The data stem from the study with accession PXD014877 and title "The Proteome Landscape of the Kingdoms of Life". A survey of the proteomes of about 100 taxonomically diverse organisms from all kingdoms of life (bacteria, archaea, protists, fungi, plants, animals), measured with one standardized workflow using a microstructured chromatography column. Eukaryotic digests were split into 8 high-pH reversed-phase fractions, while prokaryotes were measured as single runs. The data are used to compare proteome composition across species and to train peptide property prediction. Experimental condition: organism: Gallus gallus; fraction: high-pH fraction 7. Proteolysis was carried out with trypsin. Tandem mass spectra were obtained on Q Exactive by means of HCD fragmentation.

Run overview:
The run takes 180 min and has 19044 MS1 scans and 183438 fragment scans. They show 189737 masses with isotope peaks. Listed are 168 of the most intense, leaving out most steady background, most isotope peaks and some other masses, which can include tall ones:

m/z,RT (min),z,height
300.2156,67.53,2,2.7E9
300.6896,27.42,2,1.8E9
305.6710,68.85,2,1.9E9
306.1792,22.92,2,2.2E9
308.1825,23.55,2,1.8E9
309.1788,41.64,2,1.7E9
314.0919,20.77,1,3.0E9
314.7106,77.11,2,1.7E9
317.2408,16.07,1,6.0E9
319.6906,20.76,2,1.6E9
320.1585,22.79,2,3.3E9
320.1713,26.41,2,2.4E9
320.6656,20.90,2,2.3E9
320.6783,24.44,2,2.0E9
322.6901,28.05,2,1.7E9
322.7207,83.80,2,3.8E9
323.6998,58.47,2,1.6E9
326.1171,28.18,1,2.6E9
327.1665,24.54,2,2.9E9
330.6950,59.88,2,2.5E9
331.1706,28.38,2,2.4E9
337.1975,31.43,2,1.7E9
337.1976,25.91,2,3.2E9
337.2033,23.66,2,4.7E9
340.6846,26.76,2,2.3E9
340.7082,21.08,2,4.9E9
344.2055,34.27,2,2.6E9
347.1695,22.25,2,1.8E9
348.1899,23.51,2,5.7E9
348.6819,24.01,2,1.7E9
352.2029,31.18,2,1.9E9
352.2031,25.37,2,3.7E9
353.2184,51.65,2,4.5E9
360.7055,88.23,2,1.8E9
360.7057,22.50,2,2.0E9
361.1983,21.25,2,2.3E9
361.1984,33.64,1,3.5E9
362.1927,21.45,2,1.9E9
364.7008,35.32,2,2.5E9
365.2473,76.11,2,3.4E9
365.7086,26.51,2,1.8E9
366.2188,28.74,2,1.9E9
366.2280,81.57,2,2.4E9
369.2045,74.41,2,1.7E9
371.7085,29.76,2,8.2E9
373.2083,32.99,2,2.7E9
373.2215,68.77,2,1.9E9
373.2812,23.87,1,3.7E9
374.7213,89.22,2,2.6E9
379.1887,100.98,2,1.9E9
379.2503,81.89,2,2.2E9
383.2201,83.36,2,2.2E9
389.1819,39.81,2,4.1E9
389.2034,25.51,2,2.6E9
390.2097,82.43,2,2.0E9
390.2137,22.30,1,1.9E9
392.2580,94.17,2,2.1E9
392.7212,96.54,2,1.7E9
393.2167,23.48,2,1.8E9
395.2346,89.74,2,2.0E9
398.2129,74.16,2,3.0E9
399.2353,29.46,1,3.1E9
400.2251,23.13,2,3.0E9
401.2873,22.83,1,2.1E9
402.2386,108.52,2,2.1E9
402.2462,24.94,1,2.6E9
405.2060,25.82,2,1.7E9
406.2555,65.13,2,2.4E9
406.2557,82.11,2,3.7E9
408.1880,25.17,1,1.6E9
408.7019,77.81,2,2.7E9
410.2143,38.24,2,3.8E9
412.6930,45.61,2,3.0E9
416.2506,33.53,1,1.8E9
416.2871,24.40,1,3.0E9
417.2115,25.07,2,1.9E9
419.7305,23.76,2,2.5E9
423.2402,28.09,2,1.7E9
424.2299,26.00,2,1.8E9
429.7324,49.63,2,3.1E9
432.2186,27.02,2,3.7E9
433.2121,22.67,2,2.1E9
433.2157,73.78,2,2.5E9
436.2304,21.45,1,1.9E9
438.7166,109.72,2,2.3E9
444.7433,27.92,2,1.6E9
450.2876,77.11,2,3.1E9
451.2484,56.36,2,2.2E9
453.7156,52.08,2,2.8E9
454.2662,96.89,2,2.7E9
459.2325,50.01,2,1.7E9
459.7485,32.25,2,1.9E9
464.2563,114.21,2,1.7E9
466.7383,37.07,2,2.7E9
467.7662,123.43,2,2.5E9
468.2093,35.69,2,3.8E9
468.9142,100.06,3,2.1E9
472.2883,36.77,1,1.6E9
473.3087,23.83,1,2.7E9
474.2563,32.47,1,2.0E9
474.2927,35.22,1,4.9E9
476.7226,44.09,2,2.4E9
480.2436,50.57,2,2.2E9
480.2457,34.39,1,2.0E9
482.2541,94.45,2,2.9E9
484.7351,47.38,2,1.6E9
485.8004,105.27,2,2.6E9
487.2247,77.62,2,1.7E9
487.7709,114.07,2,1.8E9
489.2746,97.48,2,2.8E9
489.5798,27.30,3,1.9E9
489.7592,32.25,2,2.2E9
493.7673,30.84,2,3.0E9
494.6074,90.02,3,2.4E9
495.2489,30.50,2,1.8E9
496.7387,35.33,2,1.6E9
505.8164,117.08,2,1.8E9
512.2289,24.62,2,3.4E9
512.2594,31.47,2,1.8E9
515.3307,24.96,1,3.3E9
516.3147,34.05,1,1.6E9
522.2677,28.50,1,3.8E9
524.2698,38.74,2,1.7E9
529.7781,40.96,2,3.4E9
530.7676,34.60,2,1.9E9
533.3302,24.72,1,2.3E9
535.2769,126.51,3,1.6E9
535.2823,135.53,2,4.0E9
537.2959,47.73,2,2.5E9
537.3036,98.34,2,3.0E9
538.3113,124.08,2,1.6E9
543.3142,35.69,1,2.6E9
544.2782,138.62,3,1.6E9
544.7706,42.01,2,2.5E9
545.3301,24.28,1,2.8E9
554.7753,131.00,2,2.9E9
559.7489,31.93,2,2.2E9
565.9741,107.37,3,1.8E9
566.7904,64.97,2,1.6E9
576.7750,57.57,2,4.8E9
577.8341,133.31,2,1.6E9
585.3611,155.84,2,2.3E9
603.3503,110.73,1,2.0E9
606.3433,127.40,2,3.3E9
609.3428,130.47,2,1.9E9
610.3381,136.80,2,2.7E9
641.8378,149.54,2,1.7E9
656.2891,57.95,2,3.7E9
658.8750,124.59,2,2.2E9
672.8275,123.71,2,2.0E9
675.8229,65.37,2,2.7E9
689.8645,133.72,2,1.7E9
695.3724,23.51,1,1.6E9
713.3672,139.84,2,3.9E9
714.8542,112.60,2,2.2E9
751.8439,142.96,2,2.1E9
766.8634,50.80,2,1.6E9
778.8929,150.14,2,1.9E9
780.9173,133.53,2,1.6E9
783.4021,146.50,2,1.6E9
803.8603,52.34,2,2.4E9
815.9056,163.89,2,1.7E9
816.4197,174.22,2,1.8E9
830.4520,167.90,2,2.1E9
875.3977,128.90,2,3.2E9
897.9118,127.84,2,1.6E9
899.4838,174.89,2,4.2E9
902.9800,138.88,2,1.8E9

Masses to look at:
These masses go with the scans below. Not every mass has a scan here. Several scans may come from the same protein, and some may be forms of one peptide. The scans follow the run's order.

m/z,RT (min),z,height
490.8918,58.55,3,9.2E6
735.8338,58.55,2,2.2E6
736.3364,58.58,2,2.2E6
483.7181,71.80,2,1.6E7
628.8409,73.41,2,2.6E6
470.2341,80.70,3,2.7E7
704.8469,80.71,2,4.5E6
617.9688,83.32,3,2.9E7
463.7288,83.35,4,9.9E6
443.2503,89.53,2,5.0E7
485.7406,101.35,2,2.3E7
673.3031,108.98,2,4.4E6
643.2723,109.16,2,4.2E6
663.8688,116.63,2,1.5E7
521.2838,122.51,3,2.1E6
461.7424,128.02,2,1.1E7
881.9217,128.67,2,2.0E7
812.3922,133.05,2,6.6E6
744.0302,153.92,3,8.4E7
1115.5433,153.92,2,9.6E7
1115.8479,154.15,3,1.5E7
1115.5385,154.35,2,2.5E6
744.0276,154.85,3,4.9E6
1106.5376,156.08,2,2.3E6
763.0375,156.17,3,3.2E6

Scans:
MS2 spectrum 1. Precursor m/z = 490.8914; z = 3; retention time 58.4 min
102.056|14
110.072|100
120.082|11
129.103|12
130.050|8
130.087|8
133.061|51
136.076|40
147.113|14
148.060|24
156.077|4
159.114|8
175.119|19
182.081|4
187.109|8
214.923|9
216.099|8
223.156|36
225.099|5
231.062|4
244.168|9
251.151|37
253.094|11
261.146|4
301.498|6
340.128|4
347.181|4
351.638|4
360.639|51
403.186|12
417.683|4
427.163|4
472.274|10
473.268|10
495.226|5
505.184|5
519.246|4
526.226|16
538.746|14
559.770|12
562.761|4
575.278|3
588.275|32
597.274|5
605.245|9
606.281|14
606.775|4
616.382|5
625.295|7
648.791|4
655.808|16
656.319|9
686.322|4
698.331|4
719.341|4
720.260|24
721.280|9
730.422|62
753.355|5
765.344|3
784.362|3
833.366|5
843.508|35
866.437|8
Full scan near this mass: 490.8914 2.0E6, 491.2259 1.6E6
Shortlist:
1) VSSHDVAGLHDGYGG - 0.99
From: Proteasome subunit beta type-5 (PSMB5, P34065)
Peak labels:
110.072,H immonium
133.061,y2
136.076,Y immonium
588.275,b12++
526.226,b5
559.770,b11++
866.437,b9
187.109,b2
159.114,a2
625.295,b6
753.355,b8
340.128,internal-SHD

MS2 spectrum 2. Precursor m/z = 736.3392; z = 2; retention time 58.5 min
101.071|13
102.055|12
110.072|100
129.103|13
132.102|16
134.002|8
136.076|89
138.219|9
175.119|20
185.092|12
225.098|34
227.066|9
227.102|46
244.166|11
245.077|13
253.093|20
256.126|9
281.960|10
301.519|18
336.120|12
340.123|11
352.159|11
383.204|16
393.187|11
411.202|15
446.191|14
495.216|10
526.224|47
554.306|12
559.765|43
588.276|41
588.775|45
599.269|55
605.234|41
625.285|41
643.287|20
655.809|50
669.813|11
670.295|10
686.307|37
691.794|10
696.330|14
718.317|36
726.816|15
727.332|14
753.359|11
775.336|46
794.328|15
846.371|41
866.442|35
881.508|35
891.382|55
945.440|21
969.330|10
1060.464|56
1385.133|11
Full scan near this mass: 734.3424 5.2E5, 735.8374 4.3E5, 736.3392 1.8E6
Shortlist:
1) VSSHDVAGLHDGYGG isolated at M+1 - 0.99
From: Proteasome subunit beta type-5 (PSMB5, P34065)
Peak labels:
110.072,H immonium
136.076,Y immonium
1060.464,y11
599.269,y12++
526.224,b5
775.336,y8
588.775,b12++ iso1
559.765,b11++
588.276,b12++
625.285,b6
846.371,y9
605.234,y6
686.307,y14++
718.317,y7
866.442,b9
225.098,internal-SH
945.440,y10
253.093,internal-HD
383.204,a4
726.816,precursor-H2O++
411.202,b4
696.330,b7
727.332,precursor-NH3++
336.120,internal-DGY
753.359,b8
340.123,internal-SHD
669.813,b13++
352.159,internal-HDV
393.187,b4-H2O
256.126,b3-H2O

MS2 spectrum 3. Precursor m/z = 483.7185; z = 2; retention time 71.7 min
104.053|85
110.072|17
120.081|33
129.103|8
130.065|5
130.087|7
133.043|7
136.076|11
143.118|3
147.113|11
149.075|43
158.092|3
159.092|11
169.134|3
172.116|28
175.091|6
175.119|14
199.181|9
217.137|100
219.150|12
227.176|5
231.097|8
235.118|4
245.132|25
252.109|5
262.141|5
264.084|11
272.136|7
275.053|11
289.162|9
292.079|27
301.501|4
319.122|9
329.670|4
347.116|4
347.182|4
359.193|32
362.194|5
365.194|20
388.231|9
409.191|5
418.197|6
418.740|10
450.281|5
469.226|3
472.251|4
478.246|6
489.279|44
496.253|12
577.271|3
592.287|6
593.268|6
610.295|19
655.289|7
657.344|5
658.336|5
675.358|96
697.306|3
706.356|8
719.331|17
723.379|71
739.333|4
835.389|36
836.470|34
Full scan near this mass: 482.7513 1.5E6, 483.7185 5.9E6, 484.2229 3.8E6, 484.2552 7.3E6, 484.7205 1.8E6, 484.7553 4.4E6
Shortlist:
1) MC[+57.0215]WTVNR - 0.99
From: Dpy-19 like C-mannosyltransferase 1 (DPY19L1, A0A8V0ZG21)
Peak labels:
675.358,y5
104.053,M immonium
489.279,y4
835.389,y6
292.079,b2
175.119,y1
159.092,W immonium
264.084,a2
388.231,y3
289.162,y2
272.136,y2-NH3
133.043,C(cam) immonium
418.197,y6++
658.336,y5-NH3
409.191,y6-H2O++
657.344,y5-H2O
329.670,y5-NH3++
472.251,y4-NH3
158.092,y1-NH3

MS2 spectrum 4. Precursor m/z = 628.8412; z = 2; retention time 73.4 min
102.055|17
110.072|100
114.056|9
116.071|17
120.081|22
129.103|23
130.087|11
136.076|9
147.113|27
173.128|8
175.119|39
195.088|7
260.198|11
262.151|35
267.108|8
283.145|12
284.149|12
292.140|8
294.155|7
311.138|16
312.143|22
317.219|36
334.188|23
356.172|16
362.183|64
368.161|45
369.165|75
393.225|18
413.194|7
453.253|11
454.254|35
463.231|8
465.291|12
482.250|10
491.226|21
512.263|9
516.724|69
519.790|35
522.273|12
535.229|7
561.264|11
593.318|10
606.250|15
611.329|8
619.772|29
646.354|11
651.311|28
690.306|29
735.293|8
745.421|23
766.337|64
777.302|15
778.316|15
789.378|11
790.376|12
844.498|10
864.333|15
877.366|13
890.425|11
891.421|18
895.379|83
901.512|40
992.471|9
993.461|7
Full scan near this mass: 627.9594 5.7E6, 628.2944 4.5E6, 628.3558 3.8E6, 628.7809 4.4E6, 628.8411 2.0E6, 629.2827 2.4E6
Shortlist:
1) FAHGVVVAVDSR - 0.99
From: Proteasome subunit beta type-5 (PSMB5, P34065)
Peak labels:
110.072,H immonium
901.512,y9
175.119,y1
262.151,y2
519.790,y10++
745.421,y7
120.081,F immonium
393.225,internal-HGVV
356.172,b3
646.354,y6
844.498,y8
593.318,b6-H2O
512.263,b5
611.329,b6
294.155,internal-HGV
413.194,b4

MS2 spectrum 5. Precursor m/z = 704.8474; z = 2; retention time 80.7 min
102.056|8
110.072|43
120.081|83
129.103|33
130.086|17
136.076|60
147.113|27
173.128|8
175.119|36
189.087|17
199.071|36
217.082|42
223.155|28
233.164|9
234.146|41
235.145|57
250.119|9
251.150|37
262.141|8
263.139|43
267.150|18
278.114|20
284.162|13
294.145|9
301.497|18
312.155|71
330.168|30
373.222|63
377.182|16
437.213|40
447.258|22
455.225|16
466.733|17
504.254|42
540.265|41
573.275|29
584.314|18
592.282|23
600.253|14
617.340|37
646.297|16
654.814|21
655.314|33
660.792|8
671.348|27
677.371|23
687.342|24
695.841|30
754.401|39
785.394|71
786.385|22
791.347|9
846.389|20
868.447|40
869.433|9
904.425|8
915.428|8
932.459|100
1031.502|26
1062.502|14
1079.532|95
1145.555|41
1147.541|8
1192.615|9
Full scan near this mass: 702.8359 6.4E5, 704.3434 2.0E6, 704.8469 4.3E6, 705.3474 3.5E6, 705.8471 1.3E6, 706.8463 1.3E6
Shortlist:
1) ESIFFNSHNVSK - 0.99
From: Inositol-tetrakisphosphate 1-kinase (ITPK1, Q5F480)
Peak labels:
932.459,y8
1079.532,y9
120.081,F immonium
312.155,b3-H2O
785.394,y7
110.072,H immonium
217.082,b2
540.265,y9++
234.146,y2
199.071,b2-H2O
129.103,y1-H2O
695.841,precursor-H2O++
330.168,b3
147.113,y1
671.348,y6
447.258,y4
584.314,y5
189.087,a2
130.086,y1-NH3
466.733,y8++
1062.502,y9-NH3
1192.615,y10
915.428,y8-NH3
102.056,a1

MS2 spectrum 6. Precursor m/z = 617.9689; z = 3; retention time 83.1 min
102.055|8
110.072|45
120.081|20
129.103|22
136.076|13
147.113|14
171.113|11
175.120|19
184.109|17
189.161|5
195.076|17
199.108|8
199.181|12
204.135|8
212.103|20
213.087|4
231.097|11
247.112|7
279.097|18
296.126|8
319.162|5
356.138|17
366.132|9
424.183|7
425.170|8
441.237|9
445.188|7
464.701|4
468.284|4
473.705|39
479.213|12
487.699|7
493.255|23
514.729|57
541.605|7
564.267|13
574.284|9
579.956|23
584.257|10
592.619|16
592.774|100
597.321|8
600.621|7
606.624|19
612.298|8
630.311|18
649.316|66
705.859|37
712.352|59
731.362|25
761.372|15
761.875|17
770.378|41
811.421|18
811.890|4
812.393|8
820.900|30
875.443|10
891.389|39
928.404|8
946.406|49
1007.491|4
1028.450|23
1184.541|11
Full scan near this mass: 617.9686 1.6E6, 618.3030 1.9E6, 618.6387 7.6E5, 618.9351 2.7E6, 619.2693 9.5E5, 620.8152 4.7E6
Shortlist:
1) NPTELIGVHC[+57.0215]THGFNR - 0.99
From: mRNA-capping enzyme (RNGTT, A0A1D5NU93)
Peak labels:
592.774,y10++
649.316,y11++
514.729,y8++
110.072,H immonium
770.378,y13++
891.389,y7
705.859,y12++
820.900,y14++
731.362,y6
1028.450,y8
493.255,y4
579.956,y15+++
212.103,b2
120.081,F immonium
175.120,y1
630.311,y5
761.875,y13-H2O++ iso1
184.109,a2
195.076,b2-NH3
761.372,y13-H2O++
564.267,y9++
171.113,internal-IG
231.097,internal-TE
1184.541,y10
584.257,y10-NH3++
441.237,internal-PTEL
199.108,internal-PT
296.126,b3-NH3
812.393,y14-NH3++
425.170,b4-NH3
102.055,E immonium
612.298,precursor-NH3+++
424.183,b4-H2O
213.087,internal-TE-H2O
811.890,y14-H2O++

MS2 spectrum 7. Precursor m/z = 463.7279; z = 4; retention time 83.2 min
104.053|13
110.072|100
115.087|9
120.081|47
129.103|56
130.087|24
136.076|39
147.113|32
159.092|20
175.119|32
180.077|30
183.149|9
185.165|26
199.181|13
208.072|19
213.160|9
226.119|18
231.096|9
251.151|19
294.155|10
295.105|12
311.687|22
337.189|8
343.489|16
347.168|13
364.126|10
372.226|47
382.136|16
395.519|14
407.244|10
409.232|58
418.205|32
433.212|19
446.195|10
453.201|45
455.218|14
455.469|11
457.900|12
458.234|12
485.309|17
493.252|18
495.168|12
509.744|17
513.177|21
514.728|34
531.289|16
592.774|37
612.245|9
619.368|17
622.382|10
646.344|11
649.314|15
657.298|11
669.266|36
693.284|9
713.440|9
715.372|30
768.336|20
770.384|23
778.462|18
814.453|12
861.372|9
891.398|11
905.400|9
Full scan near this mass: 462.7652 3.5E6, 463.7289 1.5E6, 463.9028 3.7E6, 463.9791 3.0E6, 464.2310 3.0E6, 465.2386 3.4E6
Same neutral mass as scan 6, in a different charge state and at about the same time. The peaks in common include that scan's y1, y4, y7, y8++, y10++, y11++ and y13++.
Shortlist:
1) NPTELIGVHC[+57.0215]THGFNR - 0.90
From: mRNA-capping enzyme (RNGTT, A0A1D5NU93)
Peak labels:
110.072,H immonium
120.081,F immonium
592.774,y10++
514.728,y8++
175.119,y1
770.384,y13++
433.212,y11+++
493.252,y4
343.489,y8+++
649.314,y11++
395.519,y10+++
891.398,y7
294.155,internal-GVH
446.195,y7++
Probable co-eluting peptide: FNHYMPAIAGDR/3 at m/z 464.56, with y3 347.168, y4 418.205, y5 531.289, b5 693.284, b7 861.372

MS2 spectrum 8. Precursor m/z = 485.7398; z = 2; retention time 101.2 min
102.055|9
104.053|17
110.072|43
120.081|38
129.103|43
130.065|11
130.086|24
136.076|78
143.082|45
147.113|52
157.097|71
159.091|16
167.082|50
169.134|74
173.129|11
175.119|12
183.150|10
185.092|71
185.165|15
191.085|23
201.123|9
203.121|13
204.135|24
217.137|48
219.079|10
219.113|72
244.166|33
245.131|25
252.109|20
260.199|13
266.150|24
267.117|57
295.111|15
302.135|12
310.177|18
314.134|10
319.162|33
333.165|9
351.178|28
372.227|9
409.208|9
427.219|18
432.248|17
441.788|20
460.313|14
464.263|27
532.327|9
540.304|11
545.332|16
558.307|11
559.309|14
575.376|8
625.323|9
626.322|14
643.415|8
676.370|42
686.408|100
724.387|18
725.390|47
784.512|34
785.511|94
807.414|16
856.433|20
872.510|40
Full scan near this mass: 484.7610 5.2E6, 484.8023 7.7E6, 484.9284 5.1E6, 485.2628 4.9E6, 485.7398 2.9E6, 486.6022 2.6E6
Shortlist:
1) YMMLIDGK - 0.99
From: mRNA-capping enzyme (RNGTT, A0A1D5NU93)
Peak labels:
136.076,Y immonium
267.117,a2
147.113,y1
129.103,y1-H2O
676.370,y6
319.162,y3
204.135,y2
130.086,y1-NH3
104.053,M immonium
432.248,y4
807.414,y7
545.332,y5
295.111,b2
302.135,y3-NH3
Probable co-eluting peptide: HNVLISTEWGAPK/3 at m/z 484.59, with y2 244.166, b2 252.109, b3 351.178, y4 372.227, b4 464.263, y5 558.307

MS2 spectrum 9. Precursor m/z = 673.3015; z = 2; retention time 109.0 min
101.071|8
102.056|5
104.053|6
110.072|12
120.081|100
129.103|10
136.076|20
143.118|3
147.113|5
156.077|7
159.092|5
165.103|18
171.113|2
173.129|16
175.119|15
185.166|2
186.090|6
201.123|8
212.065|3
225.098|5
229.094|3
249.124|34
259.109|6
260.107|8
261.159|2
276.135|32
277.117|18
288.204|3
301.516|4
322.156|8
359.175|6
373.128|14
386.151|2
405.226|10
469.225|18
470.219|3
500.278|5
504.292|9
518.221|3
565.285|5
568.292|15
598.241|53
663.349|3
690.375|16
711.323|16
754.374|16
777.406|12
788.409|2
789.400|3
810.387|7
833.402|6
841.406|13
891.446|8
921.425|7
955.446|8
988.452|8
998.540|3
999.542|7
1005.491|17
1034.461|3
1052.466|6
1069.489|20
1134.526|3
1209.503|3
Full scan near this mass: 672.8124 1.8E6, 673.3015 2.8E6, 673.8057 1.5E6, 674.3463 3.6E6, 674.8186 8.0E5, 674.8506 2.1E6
Shortlist:
1) FENNSWVFM[+15.9949]R - 0.99
From: mRNA-capping enzyme (RNGTT, A0A1D5NU93)
Peak labels:
120.081,F immonium
249.124,a2
1069.489,y8
277.117,b2
469.225,y3
1005.491,y8-CH4SO
754.374,y5
690.375,y5-CH4SO
568.292,y4
175.119,y1
841.406,y6
777.406,y6-CH4SO
405.226,y3-CH4SO
504.292,y4-CH4SO
891.446,y7-CH4SO
955.446,y7
322.156,y2
259.109,b2-H2O
1052.466,y8-NH3
104.053,M immonium
159.092,W immonium
102.056,E immonium
229.094,internal-NN

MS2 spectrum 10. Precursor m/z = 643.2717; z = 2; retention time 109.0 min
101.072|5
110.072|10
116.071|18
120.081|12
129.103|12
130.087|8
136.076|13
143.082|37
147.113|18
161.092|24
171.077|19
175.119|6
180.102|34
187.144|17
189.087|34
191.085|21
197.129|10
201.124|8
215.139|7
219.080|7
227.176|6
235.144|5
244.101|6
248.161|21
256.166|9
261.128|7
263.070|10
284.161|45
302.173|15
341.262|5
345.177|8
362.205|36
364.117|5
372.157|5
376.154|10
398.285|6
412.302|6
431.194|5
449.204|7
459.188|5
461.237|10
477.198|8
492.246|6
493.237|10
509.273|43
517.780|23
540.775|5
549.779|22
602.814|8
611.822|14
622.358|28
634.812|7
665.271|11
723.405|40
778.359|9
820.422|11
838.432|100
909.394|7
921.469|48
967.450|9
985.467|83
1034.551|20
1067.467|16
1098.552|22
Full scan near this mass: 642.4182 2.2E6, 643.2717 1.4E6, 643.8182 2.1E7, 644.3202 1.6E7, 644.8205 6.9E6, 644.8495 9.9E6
Shortlist:
1) SMGTMIC[+57.0215]GWDK - 0.85
2) other - 0.15
From: Proteasome subunit beta type-5 (PSMB5, P34065)
Peak labels:
191.085,a2
147.113,y1
1067.467,y9
129.103,y1-H2O
665.271,y5
778.359,y6
130.087,y1-NH3
909.394,y7
219.080,b2
431.194,y3-NH3

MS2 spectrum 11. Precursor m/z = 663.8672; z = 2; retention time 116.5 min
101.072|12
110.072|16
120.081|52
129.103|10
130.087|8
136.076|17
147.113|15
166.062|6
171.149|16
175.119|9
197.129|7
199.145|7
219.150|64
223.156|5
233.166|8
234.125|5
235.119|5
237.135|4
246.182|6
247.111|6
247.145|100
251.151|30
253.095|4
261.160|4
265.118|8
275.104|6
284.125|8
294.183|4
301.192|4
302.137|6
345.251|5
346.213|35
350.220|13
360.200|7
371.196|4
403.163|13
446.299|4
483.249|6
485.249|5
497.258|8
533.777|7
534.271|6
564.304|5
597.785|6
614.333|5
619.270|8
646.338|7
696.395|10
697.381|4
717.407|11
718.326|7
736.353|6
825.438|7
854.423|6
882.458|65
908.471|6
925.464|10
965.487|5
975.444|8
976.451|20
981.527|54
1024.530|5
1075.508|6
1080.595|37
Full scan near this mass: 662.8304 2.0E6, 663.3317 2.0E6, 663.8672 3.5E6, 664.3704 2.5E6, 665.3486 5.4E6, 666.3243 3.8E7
Shortlist:
1) VFVVGESYTVVK - 0.99
From: Inositol-tetrakisphosphate 1-kinase (ITPK1, Q5F480)
Peak labels:
247.145,b2
882.458,y8
219.150,a2
981.527,y9
120.081,F immonium
1080.595,y10
346.213,b3
136.076,Y immonium
171.149,internal-VV-CO
147.113,y1
696.395,y6
129.103,y1-H2O
130.087,y1-NH3
265.118,internal-YT
199.145,internal-VV
825.438,y7
246.182,y2
614.333,y11++
345.251,y3
446.299,y4

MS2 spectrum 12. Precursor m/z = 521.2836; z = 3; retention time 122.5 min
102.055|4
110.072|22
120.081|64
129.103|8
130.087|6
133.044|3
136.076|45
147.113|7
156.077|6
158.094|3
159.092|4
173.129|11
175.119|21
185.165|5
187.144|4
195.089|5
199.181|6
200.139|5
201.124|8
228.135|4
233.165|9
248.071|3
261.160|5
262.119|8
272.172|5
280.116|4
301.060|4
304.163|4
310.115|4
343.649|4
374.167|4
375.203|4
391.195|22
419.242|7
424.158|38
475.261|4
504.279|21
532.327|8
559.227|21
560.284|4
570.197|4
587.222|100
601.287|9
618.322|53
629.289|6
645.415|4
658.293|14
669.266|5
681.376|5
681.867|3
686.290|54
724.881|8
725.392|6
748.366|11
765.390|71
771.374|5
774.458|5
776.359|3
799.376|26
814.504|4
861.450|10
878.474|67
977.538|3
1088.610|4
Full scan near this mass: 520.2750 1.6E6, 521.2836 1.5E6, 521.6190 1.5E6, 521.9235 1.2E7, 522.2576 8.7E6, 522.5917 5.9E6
Shortlist:
1) LSC[+57.0215]IEK[+57.0215]EIIFPR - 0.65
2) LSC[+57.0215]IE[+57.0215]KEIIFPR - 0.05
3) other - 0.30
Positional isomers that this scan does not fully resolve.
From: mRNA-capping enzyme (RNGTT, A0A1D5NU93), if the peptide is right
Peak labels for the leading candidate:
120.081,F immonium
175.119,y1
173.129,a2
532.327,y4
201.124,b2
724.881,y11++
419.242,y3
771.374,b6-NH3
774.458,y6
681.376,y10++
272.172,y2
645.415,y5
1088.610,y8
102.055,E immonium
133.044,C(cam) immonium
158.094,y1-NH3

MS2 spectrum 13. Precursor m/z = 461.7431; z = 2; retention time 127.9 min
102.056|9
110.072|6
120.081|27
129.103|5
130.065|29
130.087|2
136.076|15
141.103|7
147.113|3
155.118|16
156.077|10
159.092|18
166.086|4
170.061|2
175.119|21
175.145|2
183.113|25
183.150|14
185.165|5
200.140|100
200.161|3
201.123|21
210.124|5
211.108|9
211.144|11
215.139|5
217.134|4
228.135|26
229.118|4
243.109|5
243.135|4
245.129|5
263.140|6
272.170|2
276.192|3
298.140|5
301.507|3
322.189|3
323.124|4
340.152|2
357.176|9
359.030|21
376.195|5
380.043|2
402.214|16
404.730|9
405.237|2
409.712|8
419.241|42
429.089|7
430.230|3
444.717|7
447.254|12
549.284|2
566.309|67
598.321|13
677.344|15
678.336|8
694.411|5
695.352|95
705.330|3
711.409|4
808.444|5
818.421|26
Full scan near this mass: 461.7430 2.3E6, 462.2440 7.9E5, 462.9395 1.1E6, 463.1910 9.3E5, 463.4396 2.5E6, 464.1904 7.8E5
Shortlist:
1) NLEFPFR - 0.99
From: mRNA-capping enzyme (RNGTT, A0A1D5NU93)
Peak labels:
200.140,a2
695.352,y5
566.309,y4
419.241,y3
120.081,F immonium
228.135,b2
175.119,y1
402.214,y3-NH3
677.344,y5-H2O
102.056,E immonium
211.108,b2-NH3
357.176,b3
215.139,internal-LE-CO
210.124,b2-H2O
245.129,internal-FP
808.444,y6
243.135,internal-LE
217.134,internal-FP-CO
322.189,y2
340.152,b3-NH3
549.284,y4-NH3

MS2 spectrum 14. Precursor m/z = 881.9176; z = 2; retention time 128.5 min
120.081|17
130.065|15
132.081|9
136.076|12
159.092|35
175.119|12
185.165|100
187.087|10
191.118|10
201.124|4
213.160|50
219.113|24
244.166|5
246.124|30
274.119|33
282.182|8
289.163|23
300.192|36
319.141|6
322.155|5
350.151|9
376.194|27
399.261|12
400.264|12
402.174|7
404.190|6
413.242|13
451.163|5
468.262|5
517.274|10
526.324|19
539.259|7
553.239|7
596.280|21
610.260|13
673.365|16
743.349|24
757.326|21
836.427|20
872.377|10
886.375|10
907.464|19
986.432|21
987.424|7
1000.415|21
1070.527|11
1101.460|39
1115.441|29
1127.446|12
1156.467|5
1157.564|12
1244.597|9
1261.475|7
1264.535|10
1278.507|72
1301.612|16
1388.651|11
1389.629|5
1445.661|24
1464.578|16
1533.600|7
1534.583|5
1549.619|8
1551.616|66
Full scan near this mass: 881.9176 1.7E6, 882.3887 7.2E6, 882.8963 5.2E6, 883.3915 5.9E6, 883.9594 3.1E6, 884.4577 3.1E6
Shortlist:
1) FAVGSGSSYAYGVLDGGR - 0.90
From: Proteasome subunit beta type-5 (PSMB5, P34065)
Peak labels:
219.113,b2
1445.661,y15
289.163,y3
836.427,y8
907.464,y9
120.081,F immonium
673.365,y7
1301.612,y13
175.119,y1
136.076,Y immonium
1157.564,y11
1388.651,y14
1070.527,y10
191.118,a2
517.274,y5
1244.597,y12
404.190,y4

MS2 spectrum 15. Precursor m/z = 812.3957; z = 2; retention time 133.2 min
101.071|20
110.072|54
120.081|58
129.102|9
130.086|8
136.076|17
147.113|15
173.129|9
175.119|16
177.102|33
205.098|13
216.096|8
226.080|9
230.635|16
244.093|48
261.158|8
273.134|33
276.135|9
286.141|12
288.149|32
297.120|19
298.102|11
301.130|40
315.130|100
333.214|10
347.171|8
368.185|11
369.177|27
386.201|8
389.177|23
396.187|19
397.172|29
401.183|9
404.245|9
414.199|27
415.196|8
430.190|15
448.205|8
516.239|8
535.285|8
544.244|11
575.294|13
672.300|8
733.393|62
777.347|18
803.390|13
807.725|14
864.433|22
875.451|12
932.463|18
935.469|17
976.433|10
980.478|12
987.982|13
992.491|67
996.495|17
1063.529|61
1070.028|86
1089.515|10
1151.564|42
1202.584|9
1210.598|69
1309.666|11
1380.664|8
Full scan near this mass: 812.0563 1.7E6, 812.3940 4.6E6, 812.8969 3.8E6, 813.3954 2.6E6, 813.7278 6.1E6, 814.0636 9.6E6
Shortlist:
1) QDAVFAGAMPTMASVK - 0.99
From: Dpy-19 like C-mannosyltransferase 1 (DPY19L1, A0A8V0ZG21)
Peak labels:
315.130,b3
1210.598,y12
992.491,y10
733.393,y7
1063.529,y11
120.081,F immonium
244.093,b2
397.172,b4-NH3
414.199,b4
864.433,y8
101.071,a1
297.120,b3-H2O
396.187,b4-H2O
935.469,y9
147.113,y1
803.390,precursor-H2O++
286.141,internal-DAV
1309.666,y13
298.102,b3-NH3
544.244,b5-NH3
1089.515,b11
333.214,y3
129.102,y1-H2O
276.135,internal-FAG
401.183,internal-AMPT
226.080,b2-H2O
672.300,b7-NH3
347.171,internal-FAGA
130.086,y1-NH3
216.096,a2

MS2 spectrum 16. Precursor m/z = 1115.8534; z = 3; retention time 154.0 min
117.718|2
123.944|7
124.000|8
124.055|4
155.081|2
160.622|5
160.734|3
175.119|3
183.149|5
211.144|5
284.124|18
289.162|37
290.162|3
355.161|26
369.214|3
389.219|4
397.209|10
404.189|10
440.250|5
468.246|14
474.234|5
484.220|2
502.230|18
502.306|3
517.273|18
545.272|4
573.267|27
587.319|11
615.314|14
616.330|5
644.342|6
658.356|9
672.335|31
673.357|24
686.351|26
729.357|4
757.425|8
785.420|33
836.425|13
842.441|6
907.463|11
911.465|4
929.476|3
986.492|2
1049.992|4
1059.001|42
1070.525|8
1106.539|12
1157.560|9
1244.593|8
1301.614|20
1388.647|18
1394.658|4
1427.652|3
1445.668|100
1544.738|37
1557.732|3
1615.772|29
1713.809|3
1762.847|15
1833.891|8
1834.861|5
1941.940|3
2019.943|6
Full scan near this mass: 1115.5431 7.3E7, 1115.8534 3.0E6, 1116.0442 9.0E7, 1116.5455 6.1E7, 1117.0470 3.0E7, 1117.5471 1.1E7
Shortlist:
1) IPGEAFAVGSGSSYAYGVLDGGRRPDM[+15.9949]ATDEAL - 0.85
2) other - 0.15
From: Proteasome subunit beta type-5 (PSMB5, P34065)
Peak labels:
785.420,b8
686.351,b7
615.314,b6
468.246,b5
1106.539,b23++
587.319,a6
397.209,b4
658.356,a7
757.425,a8
842.441,b9
183.149,a2
440.250,a5
211.144,b2
911.465,b10-H2O
1394.658,b15
1941.940,b20
929.476,b10
1713.809,b18
369.214,a4
1557.732,b16
986.492,b11

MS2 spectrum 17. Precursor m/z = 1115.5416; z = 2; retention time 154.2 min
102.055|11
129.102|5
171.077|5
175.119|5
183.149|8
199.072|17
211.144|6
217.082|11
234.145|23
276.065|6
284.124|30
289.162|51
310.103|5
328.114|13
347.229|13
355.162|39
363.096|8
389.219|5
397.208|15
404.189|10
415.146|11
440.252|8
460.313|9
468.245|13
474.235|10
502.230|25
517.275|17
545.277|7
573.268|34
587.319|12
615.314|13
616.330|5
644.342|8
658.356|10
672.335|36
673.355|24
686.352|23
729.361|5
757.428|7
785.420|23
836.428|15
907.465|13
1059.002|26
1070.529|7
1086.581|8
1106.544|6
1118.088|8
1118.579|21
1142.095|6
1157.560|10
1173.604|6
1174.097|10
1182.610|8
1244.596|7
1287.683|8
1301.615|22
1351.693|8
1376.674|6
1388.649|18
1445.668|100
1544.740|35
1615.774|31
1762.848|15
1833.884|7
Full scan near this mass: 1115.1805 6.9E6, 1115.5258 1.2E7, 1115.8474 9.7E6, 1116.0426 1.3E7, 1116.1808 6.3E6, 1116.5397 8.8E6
Compared with scan 14, the neutral mass is about 467.25 Da heavier. The peaks in common include that scan's y8, y9, y10, y11, y12, y13, y14 and y15. Shifted by that mass: scan 14's b2 to 686.352 (b7 here).
Shortlist:
1) IPGEAFAVGSGSSYAYGVLDGGR - 0.99
From: Proteasome subunit beta type-5 (PSMB5, P34065)
Peak labels:
1445.668,y15
289.162,y3
355.162,internal-PGEA
1544.740,y16
573.268,internal-PGEAFA
1615.774,y17
284.124,internal-PGE
1059.002,y22++
502.230,internal-PGEAF
785.420,b8
686.352,b7
1301.615,y13
1388.649,y14
517.275,y5
836.428,y8
1762.848,y18
397.208,b4
615.314,b6
468.245,b5
907.465,y9
587.319,a6
102.055,E immonium
404.189,y4
658.356,a7
1157.560,y11
183.149,a2
440.252,a5
1833.884,y19
1244.596,y12
1070.529,y10
757.428,a8
1106.544,precursor-H2O++
211.144,b2
389.219,internal-AFAV
175.119,y1

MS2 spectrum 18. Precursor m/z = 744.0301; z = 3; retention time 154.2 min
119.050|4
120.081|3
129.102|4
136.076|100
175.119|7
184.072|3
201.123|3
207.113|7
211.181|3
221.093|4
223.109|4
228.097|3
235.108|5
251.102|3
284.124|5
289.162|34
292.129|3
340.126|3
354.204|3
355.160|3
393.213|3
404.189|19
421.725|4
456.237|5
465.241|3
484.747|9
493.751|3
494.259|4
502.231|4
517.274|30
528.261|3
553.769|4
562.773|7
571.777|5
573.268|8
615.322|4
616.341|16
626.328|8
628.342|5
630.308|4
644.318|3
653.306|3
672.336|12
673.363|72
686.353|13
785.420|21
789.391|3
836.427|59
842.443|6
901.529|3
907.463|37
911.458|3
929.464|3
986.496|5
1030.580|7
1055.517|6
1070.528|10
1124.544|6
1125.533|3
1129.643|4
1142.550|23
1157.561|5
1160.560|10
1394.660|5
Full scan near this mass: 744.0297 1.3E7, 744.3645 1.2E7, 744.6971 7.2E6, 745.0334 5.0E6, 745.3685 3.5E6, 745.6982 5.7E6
The same neutral mass as scan 17, at another charge and at about the same time. Recurring here: scan 17's y1, y3, y4, y5, y8, y9, y10 and y11.
Shortlist:
1) IPGEAFAVGSGSSYAYGVLDGGR - 0.95
From: Proteasome subunit beta type-5 (PSMB5, P34065)
Peak labels:
136.076,Y immonium
673.363,y7
836.427,y8
907.463,y9
289.162,y3
517.274,y5
1142.550,b13-H2O
785.420,b8
404.189,y4
616.341,y6
686.353,b7
1070.528,y10
1160.560,b13
573.268,internal-PGEAFA
207.113,internal-YA-CO
175.119,y1
1055.517,b12-H2O
842.443,b9
986.496,b11
284.124,internal-PGE
1394.660,b15
235.108,internal-YA
1157.561,y11
502.231,internal-PGEAF
221.093,internal-YG
223.109,internal-SY-CO
911.458,b10-H2O
355.160,internal-PGEA
120.081,F immonium
251.102,internal-SY
292.129,internal-AYG

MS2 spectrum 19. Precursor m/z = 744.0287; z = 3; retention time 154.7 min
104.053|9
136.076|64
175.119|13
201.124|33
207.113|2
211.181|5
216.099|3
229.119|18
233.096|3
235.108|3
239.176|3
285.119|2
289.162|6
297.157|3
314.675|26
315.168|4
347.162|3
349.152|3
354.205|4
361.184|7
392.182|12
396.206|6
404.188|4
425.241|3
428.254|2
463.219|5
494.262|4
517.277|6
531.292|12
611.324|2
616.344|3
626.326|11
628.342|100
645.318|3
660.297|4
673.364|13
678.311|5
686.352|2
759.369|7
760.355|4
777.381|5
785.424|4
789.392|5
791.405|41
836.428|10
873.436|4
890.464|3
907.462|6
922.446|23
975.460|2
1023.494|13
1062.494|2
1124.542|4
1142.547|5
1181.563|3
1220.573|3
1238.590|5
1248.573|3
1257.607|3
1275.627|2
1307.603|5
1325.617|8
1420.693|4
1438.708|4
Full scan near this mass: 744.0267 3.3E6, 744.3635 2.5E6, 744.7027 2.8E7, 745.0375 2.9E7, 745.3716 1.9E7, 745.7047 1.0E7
The same precursor as scan 18. The peaks in common include that scan's y1, y3, y4, y5, y6, y7, y8 and y9.
Shortlist:
1) IPGEAFAVGSGSSYAYGVLDGGR - 0.90
From: Proteasome subunit beta type-5 (PSMB5, P34065)
Peak labels:
136.076,Y immonium
673.364,y7
175.119,y1
836.428,y8
907.462,y9
517.277,y5
289.162,y3
1142.547,b13-H2O
315.168,internal-AVGS
404.188,y4
785.424,b8
616.344,y6
686.352,b7

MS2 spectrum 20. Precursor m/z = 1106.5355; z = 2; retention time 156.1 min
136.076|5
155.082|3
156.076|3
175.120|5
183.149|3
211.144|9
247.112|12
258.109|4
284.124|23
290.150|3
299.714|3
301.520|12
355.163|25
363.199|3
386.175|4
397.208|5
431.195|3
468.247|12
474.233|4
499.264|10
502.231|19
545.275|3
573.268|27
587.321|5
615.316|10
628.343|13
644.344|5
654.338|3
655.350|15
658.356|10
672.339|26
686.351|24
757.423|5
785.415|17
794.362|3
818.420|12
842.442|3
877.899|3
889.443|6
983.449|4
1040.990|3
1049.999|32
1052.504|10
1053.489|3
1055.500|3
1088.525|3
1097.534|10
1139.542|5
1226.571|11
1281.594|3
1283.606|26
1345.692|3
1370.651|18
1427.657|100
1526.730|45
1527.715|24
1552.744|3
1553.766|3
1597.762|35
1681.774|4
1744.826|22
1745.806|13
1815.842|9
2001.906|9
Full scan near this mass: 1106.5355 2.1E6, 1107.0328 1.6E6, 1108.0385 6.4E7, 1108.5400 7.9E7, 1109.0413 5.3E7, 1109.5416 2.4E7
Relative to scan 19, this peptide measures about 18.01 Da lighter. The peaks in common include scan 19's b7, b8 and y1. Moved by the same mass: scan 19's y4 to 386.175, y5 to 499.264, y7 to 655.350, y8 to 818.420, y9 to 889.443.
Shortlist:
1) IPGEAFAVGSGSSYAYGVLD[-18.0106]GGR - 0.85
2) other - 0.15
From: Proteasome subunit beta type-5 (PSMB5, P34065)
Peak labels:
1427.657,y15
1526.730,y16
1597.762,y17
1049.999,y22++
573.268,internal-PGEAFA
1283.606,y13
355.163,internal-PGEA
686.351,b7
284.124,internal-PGE
1744.826,y18
502.231,internal-PGEAF
1370.651,y14
785.415,b8
655.350,y7
468.247,b5
818.420,y8
1226.571,y12
1052.504,y10
1097.534,precursor-H2O++
615.316,b6
658.356,a7
499.264,y5
2001.906,y21
1815.842,y19
211.144,b2
889.443,y9
587.321,a6
397.208,b4
1139.542,y11
136.076,Y immonium
175.120,y1
757.423,a8
386.175,y4
258.109,internal-GEA
155.082,internal-PG
183.149,a2
842.442,b9
290.150,internal-AFA
1055.500,b12-H2O
1040.990,y22-H2O++

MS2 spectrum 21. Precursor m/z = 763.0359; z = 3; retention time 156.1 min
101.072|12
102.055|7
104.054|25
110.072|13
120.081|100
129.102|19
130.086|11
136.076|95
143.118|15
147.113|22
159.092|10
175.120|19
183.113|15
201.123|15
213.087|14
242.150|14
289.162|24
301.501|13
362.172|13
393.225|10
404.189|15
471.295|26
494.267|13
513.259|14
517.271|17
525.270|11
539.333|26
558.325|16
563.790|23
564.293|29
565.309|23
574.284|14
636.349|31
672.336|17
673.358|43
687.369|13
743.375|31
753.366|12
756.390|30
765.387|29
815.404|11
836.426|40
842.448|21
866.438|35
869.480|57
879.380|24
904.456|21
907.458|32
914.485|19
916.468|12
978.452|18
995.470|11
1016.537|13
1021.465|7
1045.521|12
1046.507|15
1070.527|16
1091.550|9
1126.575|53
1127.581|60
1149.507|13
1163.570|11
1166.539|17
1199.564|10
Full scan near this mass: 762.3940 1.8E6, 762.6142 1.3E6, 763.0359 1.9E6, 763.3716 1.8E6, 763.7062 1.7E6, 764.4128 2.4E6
Compared with scan 17, this peptide measures about 57.02 Da heavier. The peaks in common include scan 17's y1, y3, y4, y5, y8, y9 and y10. Moved by the same mass: that scan's b5 to 525.270, b6 to 672.336, b7 to 743.375, b8 to 842.448.
Shortlist:
1) [+57.0215]-IPGEAFAVGSGSSYAYGVLDGGR - 0.50
2) IPGE[+57.0215]AFAVGSGSSYAYGVLDGGR - 0.20
3) other - 0.30
Positional isomers that this scan does not fully resolve.
From: Proteasome subunit beta type-5 (PSMB5, P34065), if the peptide is right
Peak labels for the leading candidate:
120.081,F immonium
136.076,Y immonium
673.358,y7
836.426,y8
907.458,y9
743.375,b7
289.162,y3
842.448,b8
175.120,y1
672.336,b6
517.271,y5
1070.527,y10
404.189,y4
143.118,a1
525.270,b5
1199.564,b13-H2O
102.055,E immonium

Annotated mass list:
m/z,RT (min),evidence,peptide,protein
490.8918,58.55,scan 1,VSSHDVAGLHDGYGG,PSMB5
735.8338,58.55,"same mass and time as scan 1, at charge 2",VSSHDVAGLHDGYGG,PSMB5
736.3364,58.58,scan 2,VSSHDVAGLHDGYGG isolated at M+1,PSMB5
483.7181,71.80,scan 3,MC[+57.0215]WTVNR,DPY19L1
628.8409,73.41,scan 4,FAHGVVVAVDSR,PSMB5
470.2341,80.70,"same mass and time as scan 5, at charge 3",ESIFFNSHNVSK,ITPK1
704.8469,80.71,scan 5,ESIFFNSHNVSK,ITPK1
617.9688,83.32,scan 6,NPTELIGVHC[+57.0215]THGFNR,RNGTT
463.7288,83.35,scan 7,NPTELIGVHC[+57.0215]THGFNR,RNGTT
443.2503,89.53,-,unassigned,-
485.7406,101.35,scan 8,YMMLIDGK,RNGTT
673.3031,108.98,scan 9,FENNSWVFM[+15.9949]R,RNGTT
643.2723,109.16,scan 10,SMGTMIC[+57.0215]GWDK,PSMB5
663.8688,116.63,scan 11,VFVVGESYTVVK,ITPK1
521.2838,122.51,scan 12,LSC[+57.0215]IEK[+57.0215]EIIFPR (uncertain),"RNGTT, if the peptide is right"
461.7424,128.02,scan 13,NLEFPFR,RNGTT
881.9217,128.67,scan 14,FAVGSGSSYAYGVLDGGR,PSMB5
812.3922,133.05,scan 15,QDAVFAGAMPTMASVK,DPY19L1
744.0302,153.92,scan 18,IPGEAFAVGSGSSYAYGVLDGGR,PSMB5
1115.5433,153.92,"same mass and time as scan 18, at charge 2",IPGEAFAVGSGSSYAYGVLDGGR,PSMB5
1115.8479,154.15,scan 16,IPGEAFAVGSGSSYAYGVLDGGRRPDM[+15.9949]ATDEAL,PSMB5
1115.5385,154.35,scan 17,IPGEAFAVGSGSSYAYGVLDGGR,PSMB5
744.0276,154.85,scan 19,IPGEAFAVGSGSSYAYGVLDGGR,PSMB5
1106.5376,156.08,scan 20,IPGEAFAVGSGSSYAYGVLD[-18.0106]GGR,PSMB5
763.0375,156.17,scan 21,[+57.0215]-IPGEAFAVGSGSSYAYGVLDGGR (uncertain),"PSMB5, if the peptide is right"

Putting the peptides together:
- Scans 1, 2, 4, 10, 14, 16, 17, 18, 19 and 20: 6 peptides of Proteasome subunit beta type-5 (PSMB5, P34065). These scans cover residues 63-74, 151-161, 176-208 and 242-256 of its 256 residues. Scan 21 may belong here too.
- Scans 3 and 15: 2 peptides of Dpy-19 like C-mannosyltransferase 1 (DPY19L1, A0A8V0ZG21). These scans cover residues 171-177 and 586-601 of its 713 residues.
- Scans 5 and 11: 2 peptides of Inositol-tetrakisphosphate 1-kinase (ITPK1, Q5F480). These scans cover residues 200-211 and 226-237 of its 407 residues.
- Scans 6, 7, 8, 9 and 13: 4 peptides of mRNA-capping enzyme (RNGTT, A0A1D5NU93). These scans cover residues 122-137, 308-315, 332-338 and 527-536 of its 605 residues. Scan 12 may belong here too.